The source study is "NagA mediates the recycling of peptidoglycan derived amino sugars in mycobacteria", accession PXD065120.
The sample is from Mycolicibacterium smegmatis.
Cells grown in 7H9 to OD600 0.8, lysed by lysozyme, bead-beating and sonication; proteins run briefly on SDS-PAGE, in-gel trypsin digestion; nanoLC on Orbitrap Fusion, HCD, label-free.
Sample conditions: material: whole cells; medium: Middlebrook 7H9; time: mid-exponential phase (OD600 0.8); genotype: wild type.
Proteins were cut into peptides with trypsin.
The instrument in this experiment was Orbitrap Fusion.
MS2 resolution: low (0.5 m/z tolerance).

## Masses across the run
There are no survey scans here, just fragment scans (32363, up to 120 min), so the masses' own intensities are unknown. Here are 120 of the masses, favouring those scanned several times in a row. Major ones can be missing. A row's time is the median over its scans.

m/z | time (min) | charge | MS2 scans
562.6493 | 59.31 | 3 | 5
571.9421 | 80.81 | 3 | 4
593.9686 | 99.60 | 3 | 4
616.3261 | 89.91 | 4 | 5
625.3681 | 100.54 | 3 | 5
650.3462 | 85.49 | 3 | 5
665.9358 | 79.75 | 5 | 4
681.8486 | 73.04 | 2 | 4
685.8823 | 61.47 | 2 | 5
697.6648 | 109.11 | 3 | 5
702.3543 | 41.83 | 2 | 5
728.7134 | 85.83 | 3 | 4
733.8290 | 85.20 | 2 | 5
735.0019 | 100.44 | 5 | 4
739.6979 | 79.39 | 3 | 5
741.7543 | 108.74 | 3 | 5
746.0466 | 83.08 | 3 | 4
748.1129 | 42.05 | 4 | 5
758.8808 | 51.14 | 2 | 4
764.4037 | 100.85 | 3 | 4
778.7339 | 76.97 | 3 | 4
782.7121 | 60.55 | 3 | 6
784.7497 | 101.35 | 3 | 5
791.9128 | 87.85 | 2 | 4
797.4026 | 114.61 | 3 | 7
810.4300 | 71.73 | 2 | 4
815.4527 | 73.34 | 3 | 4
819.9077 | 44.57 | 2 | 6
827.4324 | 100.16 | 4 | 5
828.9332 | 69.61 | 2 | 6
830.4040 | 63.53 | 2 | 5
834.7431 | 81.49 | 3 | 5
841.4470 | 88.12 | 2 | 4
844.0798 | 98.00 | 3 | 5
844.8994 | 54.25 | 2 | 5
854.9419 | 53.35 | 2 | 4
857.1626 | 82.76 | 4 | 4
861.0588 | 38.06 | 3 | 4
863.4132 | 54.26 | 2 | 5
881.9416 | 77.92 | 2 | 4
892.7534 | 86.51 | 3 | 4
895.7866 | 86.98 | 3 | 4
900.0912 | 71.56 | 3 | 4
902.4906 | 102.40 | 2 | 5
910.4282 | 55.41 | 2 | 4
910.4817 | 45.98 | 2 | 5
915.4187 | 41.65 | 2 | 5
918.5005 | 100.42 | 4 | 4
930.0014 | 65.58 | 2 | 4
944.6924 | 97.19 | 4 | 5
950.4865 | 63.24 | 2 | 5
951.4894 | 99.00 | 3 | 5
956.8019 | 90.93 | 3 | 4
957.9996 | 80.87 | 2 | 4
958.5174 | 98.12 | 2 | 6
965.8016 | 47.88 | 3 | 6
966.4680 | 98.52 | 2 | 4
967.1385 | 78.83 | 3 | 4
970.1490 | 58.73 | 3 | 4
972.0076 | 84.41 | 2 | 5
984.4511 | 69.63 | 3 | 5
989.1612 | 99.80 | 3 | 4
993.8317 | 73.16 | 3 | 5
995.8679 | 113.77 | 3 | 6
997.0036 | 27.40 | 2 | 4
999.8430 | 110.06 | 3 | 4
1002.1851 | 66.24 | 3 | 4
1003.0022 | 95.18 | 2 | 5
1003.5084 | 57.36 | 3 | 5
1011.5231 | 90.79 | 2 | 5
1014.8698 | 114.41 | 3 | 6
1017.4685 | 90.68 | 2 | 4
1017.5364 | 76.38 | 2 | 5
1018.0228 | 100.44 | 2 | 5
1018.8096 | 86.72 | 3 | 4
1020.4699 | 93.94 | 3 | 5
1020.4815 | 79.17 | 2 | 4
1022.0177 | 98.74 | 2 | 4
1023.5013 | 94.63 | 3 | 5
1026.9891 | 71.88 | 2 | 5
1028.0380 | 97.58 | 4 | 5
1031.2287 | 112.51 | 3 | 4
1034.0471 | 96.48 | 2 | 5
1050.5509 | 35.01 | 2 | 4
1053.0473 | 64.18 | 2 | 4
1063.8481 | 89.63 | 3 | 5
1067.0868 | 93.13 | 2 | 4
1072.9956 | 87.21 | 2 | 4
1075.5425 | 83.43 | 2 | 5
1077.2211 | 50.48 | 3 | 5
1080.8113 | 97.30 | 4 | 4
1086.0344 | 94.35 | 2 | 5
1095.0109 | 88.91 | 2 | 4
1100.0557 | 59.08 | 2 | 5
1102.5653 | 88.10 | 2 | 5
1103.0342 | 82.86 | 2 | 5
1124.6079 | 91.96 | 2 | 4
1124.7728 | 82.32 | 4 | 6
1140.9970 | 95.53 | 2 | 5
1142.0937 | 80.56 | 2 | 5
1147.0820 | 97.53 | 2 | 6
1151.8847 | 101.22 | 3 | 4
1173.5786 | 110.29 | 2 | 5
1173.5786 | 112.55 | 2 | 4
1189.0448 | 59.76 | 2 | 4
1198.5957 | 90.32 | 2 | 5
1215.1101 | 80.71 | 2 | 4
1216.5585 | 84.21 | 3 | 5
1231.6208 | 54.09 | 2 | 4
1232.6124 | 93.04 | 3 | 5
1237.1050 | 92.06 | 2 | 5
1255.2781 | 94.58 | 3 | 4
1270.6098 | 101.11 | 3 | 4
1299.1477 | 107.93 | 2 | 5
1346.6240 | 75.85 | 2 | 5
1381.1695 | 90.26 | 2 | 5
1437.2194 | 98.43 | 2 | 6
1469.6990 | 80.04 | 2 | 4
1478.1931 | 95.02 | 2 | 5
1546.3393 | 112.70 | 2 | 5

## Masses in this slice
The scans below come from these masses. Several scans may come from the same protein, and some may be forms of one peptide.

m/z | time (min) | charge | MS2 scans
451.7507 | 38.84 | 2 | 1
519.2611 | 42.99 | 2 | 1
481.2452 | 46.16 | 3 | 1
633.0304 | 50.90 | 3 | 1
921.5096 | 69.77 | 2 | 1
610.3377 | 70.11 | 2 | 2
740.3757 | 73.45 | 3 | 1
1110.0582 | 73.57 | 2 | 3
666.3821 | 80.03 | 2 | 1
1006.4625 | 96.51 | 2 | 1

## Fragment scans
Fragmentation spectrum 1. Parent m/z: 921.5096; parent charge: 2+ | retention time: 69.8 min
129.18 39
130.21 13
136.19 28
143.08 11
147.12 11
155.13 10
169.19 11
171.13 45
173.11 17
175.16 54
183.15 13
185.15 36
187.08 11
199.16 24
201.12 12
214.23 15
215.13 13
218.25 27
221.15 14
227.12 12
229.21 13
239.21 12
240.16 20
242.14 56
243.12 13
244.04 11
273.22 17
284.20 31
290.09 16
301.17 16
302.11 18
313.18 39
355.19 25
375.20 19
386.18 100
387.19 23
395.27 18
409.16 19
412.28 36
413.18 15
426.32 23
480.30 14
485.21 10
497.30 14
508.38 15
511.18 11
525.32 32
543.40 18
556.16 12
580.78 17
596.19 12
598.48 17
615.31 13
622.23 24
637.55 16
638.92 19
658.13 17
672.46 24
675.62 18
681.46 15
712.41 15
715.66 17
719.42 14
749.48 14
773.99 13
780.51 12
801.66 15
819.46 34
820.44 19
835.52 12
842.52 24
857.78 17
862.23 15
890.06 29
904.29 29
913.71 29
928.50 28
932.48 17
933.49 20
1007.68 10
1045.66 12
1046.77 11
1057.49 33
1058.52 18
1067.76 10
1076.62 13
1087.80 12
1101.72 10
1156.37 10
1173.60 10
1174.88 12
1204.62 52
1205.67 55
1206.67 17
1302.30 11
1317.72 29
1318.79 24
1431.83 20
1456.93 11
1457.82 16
Best match: VAIQLLFESSRPDPAAK
Confidence in the match: 0.99
Marked peaks: 147.12 y(1); 218.25 y(2); 386.18 y(4); 598.48 y(6); 928.50 y(9); 1057.49 y(10); 1204.62 y(11); 1317.72 y(12); 171.13 b(2); 284.20 b(3); 412.28 b(4); 525.32 b(5); 1456.93 b(13); 129.18 y(1)-H2O; 201.12 y(2)-NH3; 395.27 b(4)-NH3; 508.38 b(5)-NH3; 143.08 a(2); 497.30 a(5); 387.19 y(4) iso1; 1058.52 y(10) iso1; 1318.79 y(12) iso1

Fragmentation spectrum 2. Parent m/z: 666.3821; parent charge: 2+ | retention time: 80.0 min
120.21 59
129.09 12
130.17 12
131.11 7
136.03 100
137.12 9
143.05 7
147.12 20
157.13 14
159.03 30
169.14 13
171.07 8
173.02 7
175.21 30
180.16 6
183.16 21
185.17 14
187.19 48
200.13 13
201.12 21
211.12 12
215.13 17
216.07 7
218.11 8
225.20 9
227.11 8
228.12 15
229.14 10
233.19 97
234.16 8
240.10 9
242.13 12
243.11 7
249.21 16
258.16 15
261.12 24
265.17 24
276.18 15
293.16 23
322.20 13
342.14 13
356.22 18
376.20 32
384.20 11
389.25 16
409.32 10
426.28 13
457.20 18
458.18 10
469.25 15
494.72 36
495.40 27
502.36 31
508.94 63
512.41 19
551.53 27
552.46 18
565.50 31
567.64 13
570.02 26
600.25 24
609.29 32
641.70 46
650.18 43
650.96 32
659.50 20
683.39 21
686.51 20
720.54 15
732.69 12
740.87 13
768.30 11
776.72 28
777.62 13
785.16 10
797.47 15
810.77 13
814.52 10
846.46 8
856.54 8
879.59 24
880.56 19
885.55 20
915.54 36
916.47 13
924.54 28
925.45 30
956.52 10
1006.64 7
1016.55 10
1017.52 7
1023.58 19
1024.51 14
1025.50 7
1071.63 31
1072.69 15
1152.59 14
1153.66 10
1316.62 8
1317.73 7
Best match: FLDAAQAIIIEK
Confidence in the match: 0.99
Marked peaks: 147.12 y(1); 276.18 y(2); 389.25 y(3); 502.36 y(4); 686.51 y(6); 814.52 y(7); 885.55 y(8); 956.52 y(9); 1071.63 y(10); 261.12 b(2); 376.20 b(3); 129.09 y(1)-H2O; 258.16 y(2)-H2O; 797.47 y(7)-NH3; 925.45 b(9)-H2O; 233.19 a(2); 1072.69 y(10) iso1

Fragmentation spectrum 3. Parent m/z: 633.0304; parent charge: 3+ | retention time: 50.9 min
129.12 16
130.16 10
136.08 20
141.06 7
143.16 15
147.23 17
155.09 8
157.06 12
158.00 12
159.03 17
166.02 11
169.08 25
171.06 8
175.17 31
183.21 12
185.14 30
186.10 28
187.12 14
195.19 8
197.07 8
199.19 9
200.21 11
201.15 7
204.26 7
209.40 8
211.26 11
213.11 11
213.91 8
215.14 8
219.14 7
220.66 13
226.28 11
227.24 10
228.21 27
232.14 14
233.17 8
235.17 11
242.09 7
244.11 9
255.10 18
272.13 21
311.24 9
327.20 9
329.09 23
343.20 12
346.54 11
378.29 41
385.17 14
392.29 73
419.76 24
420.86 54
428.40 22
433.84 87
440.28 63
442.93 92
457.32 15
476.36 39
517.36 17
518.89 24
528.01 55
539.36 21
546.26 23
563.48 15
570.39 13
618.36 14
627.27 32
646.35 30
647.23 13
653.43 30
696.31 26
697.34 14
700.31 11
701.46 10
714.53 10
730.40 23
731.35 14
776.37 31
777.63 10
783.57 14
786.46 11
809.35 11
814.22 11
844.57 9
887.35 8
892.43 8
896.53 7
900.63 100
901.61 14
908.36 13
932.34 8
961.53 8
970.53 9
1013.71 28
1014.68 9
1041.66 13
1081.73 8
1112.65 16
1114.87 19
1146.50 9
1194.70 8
Best match: RLVYGGHTIGLALAQATR
Confidence in the match: 0.99
Marked peaks: 175.17 y(1); 546.26 y(5); 730.40 y(7); 900.63 y(9); 1013.71 y(10); 185.14 b(3)++; 646.35 b(6); 392.29 b(7)++; 442.93 b(8)++; 528.01 b(10)++; 776.37 b(15)++; 129.12 a(1); 242.09 a(2); 627.27 p-H2O+++; 136.08 imm Y; 647.23 b(6) iso1; 731.35 y(7) iso1; 901.61 y(9) iso1; 1014.68 y(10) iso1

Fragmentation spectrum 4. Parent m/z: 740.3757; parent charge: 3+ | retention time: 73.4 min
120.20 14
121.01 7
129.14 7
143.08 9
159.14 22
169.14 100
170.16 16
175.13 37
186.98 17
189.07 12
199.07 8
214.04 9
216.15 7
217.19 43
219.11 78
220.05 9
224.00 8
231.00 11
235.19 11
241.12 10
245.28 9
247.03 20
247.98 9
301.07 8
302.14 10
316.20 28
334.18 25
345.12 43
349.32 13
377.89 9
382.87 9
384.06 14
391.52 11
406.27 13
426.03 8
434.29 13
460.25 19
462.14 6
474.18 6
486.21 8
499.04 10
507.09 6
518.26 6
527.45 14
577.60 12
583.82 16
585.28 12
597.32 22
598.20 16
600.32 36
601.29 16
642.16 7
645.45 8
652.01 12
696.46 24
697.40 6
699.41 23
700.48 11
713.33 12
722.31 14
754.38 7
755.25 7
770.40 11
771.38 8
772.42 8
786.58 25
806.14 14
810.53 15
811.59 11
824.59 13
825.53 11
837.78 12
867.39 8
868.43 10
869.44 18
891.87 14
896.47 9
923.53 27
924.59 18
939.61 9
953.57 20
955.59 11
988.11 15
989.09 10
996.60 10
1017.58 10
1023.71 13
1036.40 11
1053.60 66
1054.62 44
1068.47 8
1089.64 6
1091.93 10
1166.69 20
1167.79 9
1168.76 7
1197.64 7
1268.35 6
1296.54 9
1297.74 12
Best match: VFSVNTEEFIGENGHVTALR
Confidence in the match: 0.98
Marked peaks: 175.13 y(1); 460.25 y(4); 696.46 y(6); 867.39 y(8); 434.29 y(8)++; 996.60 y(9); 499.04 y(9)++; 1053.60 y(10); 786.58 y(14)++; 334.18 b(3); 217.19 b(4)++; 316.20 b(3)-H2O; 219.11 a(2); 527.45 y(10)++ or b(9)++; 583.82 y(11)++ or b(10)++; 1166.69 y(11) or b(10); 120.20 imm F; 697.40 y(6) iso1; 1054.62 y(10) iso1

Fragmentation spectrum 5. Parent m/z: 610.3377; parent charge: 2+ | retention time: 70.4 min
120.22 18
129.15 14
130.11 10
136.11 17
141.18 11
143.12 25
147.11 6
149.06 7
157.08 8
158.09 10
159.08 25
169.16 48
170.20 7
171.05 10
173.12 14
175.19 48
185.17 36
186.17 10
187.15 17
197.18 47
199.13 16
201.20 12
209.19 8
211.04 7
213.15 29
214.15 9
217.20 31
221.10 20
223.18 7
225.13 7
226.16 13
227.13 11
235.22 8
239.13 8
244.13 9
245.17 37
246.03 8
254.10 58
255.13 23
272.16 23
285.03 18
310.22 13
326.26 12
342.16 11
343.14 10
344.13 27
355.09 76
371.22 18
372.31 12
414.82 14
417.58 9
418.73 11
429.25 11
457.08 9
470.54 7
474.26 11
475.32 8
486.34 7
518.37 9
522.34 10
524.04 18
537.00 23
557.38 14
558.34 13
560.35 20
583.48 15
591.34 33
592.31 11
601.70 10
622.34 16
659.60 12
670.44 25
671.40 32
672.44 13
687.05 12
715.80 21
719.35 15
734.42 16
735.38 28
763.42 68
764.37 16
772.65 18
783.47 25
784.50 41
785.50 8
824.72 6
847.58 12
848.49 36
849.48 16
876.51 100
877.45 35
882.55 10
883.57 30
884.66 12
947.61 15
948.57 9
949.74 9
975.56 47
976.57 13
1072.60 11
Best match: FPVIGDTLTTR
Confidence in the match: 0.99
Marked peaks: 175.19 y(1); 591.34 y(5); 763.42 y(7); 876.51 y(8); 975.56 y(9); 1072.60 y(10); 537.00 y(10)++; 245.17 b(2); 344.13 b(3); 158.09 y(1)-NH3; 326.26 b(3)-H2O; 217.20 a(2); 486.34 a(5); 592.31 y(5) iso1; 764.37 y(7) iso1; 877.45 y(8) iso1; 976.57 y(9) iso1

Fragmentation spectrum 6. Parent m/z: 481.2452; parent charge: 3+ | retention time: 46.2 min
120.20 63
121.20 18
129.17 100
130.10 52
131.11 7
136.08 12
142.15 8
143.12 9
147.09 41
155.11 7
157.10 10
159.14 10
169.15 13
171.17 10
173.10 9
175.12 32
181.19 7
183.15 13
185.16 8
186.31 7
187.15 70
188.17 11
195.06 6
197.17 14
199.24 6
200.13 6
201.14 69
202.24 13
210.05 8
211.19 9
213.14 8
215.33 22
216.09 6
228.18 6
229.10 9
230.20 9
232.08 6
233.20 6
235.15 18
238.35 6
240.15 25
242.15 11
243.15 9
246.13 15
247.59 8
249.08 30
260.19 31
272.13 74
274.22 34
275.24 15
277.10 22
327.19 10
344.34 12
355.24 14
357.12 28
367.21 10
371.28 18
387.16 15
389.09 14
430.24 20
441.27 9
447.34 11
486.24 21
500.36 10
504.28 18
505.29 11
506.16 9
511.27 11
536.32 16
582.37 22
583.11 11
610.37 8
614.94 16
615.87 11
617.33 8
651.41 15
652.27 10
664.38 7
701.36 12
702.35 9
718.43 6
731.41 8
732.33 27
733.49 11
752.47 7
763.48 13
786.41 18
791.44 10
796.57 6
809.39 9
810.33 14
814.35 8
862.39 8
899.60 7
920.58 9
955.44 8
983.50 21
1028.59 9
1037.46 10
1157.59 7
Best match: FEKVEGTDFELK
Confidence in the match: 0.99
Marked peaks: 147.09 y(1); 260.19 y(2); 389.09 y(3); 195.06 y(3)++; 536.32 y(4); 651.41 y(5); 752.47 y(6); 809.39 y(7); 1037.46 y(9); 277.10 b(2); 504.28 b(4); 791.44 b(7); 129.17 y(1)-H2O; 242.15 y(2)-H2O; 371.28 y(3)-H2O; 486.24 b(4)-H2O; 249.08 a(2); 387.16 b(3)-H2O or b(7)-H2O++; 120.20 imm F

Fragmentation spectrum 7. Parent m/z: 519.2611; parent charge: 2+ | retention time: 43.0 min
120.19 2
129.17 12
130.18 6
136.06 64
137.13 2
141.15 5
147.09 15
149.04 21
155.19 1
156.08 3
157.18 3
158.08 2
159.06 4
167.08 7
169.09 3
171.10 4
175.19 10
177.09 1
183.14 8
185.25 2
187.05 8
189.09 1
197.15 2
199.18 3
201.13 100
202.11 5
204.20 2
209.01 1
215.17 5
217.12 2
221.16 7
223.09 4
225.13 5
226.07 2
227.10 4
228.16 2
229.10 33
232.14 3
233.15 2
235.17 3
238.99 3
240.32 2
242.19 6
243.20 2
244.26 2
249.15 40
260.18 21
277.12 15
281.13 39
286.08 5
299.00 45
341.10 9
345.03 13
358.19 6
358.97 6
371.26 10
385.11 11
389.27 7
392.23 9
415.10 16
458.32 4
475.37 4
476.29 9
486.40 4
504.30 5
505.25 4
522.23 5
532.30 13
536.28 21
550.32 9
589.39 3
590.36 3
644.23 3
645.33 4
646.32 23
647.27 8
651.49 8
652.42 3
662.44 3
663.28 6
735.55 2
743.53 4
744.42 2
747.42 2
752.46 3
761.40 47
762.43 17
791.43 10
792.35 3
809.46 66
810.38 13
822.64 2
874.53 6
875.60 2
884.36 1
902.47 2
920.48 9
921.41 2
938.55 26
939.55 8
Relative to scan 6, this peptide measures about 404.21 Da lighter. Recurring here: that scan's y(1), y(2), y(3), y(4), y(6) and y(7).
Best match: VEGTDFELK
Confidence in the match: 0.99
Marked peaks: 147.09 y(1); 260.18 y(2); 389.27 y(3); 536.28 y(4); 752.46 y(6); 809.46 y(7); 938.55 y(8); 229.10 b(2); 286.08 b(3); 129.17 y(1)-H2O; 242.19 y(2)-H2O; 371.26 y(3)-H2O; 791.43 y(7)-H2O; 920.48 y(8)-H2O; 201.13 a(2); 120.19 imm F; 810.38 y(7) iso1; 939.55 y(8) iso1

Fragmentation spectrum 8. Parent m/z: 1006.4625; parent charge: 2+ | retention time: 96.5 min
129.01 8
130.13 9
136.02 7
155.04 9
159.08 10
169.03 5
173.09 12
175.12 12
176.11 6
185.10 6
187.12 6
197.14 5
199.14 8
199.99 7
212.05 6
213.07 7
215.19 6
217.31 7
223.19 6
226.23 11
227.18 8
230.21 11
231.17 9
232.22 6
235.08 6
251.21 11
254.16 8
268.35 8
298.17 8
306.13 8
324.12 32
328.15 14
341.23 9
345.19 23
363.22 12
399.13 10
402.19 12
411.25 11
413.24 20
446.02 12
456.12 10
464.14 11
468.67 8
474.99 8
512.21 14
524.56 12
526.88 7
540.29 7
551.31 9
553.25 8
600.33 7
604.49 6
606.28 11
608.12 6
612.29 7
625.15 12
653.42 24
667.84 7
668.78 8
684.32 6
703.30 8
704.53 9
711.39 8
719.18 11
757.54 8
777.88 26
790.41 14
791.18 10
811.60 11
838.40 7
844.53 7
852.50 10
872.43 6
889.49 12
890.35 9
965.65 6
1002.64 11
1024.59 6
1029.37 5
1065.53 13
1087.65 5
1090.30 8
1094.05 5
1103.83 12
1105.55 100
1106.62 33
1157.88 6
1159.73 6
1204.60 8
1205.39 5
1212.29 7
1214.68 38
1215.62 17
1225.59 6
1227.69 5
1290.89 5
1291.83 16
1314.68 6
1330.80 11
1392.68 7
Best match: DDNFQTSVPGVFVAGDMGR
Confidence in the match: 0.99
Marked peaks: 175.12 y(1); 232.22 y(2); 363.22 y(3); 606.28 y(6); 852.50 y(8); 1105.55 y(11); 1204.60 y(12); 1392.68 y(14); 215.19 y(2)-NH3; 1087.65 y(11)-H2O; 213.07 b(2)-H2O; 328.15 b(3)-NH3; 703.30 b(6)-H2O; 790.41 b(7)-H2O; 889.49 b(8)-H2O; 464.14 a(4); 345.19 b(3) or y(3)-H2O; 1106.62 y(11) iso1

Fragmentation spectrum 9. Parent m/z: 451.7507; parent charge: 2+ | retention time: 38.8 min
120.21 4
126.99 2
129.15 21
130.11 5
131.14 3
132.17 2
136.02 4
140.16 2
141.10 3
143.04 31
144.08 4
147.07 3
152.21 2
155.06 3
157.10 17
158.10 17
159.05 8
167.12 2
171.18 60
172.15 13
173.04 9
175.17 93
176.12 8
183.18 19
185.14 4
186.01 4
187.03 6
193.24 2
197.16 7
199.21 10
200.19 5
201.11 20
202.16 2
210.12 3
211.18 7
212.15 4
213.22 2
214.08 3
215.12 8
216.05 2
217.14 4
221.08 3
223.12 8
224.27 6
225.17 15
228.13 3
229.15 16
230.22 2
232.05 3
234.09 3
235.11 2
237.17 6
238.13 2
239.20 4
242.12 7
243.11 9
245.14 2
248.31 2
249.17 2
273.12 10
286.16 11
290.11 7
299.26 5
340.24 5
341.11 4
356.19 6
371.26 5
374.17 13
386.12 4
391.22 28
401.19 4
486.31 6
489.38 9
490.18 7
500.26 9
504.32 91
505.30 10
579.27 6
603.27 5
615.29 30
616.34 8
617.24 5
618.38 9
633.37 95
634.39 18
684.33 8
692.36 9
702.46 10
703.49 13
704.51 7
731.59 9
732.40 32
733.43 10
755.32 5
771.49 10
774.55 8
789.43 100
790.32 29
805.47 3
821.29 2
Best match: LGVELTDR
Confidence in the match: 0.99
Marked peaks: 175.17 y(1); 290.11 y(2); 391.22 y(3); 504.32 y(4); 633.37 y(5); 732.40 y(6); 789.43 y(7); 171.18 b(2); 157.10 y(1)-H2O; 273.12 y(2)-NH3; 374.17 y(3)-NH3; 486.31 y(4)-H2O; 143.04 a(2); 505.30 y(4) iso1; 634.39 y(5) iso1; 733.43 y(6) iso1; 790.32 y(7) iso1

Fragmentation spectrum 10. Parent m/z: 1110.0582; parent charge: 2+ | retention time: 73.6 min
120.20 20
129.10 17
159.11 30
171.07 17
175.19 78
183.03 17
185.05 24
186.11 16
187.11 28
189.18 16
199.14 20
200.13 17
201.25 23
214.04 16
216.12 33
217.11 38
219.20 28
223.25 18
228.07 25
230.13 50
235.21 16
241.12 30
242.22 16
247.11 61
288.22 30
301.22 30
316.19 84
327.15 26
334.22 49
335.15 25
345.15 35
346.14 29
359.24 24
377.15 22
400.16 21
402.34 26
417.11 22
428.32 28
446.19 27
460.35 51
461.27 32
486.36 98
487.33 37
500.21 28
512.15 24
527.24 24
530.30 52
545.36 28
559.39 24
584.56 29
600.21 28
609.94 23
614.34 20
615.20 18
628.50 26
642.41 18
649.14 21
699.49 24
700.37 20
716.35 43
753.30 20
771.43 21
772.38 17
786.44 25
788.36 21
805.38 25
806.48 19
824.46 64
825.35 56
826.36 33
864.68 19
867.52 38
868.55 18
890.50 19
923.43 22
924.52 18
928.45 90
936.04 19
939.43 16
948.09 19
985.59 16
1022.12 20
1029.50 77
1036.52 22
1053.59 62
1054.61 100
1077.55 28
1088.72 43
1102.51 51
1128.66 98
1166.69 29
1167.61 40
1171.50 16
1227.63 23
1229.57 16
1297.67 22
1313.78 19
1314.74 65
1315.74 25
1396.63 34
Same neutral mass as scan 4, in a different charge state and at about the same time. Recurring here: that scan's b(3), y(1), y(4), y(8), y(10) and y(14)++.
Best match: VFSVNTEEFIGENGHVTALR
Confidence in the match: 0.99
Marked peaks: 175.19 y(1); 288.22 y(2); 359.24 y(3); 460.35 y(4); 559.39 y(5); 867.52 y(8); 1053.59 y(10); 1166.69 y(11); 1313.78 y(12); 786.44 y(14)++; 247.11 b(2); 334.22 b(3); 316.19 b(3)-H2O; 530.30 b(5)-NH3; 219.20 a(2); 1036.52 b(9)-NH3 or y(10)-NH3; 120.20 imm F; 868.55 y(8) iso1

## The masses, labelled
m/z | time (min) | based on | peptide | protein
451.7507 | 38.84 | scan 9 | LGVELTDR | Glutamate synthase, small subunit (A0R683)
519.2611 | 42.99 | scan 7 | VEGTDFELK | Glutamate synthase, small subunit (A0R683)
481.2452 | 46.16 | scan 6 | FEKVEGTDFELK | Glutamate synthase, small subunit (A0R683)
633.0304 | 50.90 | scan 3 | RLVYGGHTIGLALAQATR | P40 protein (A0QP38)
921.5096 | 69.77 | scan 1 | VAIQLLFESSRPDPAAK | Transcriptional regulator, TetR family (I7G658)
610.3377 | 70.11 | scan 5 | FPVIGDTLTTR | P40 protein (A0QP38)
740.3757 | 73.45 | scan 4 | VFSVNTEEFIGENGHVTALR | Glutamate synthase, small subunit (A0R683)
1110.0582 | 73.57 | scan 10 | VFSVNTEEFIGENGHVTALR | Glutamate synthase, small subunit (A0R683)
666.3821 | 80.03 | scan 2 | FLDAAQAIIIEK | Transcriptional regulator, TetR family (I7G658)
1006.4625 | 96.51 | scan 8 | DDNFQTSVPGVFVAGDMGR | Glutamate synthase, small subunit (A0R683)

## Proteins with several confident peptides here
- Scans 1 and 2: 2 peptides of Transcriptional regulator, TetR family (MSMEI_4723, I7G658). These scans cover residues 33-44 and 107-123 of its 220 residues.
- Scans 3 and 5: 2 peptides of P40 protein (MSMEG_0261, A0QP38). These scans cover residues 100-110 and 243-260 of its 330 residues.
- Scans 4, 6, 7, 8, 9 and 10: 5 peptides of Glutamate synthase, small subunit (MSMEG_6458, A0R683). These scans cover residues 353-372, 383-394, 416-423 and 429-447 of its 488 residues.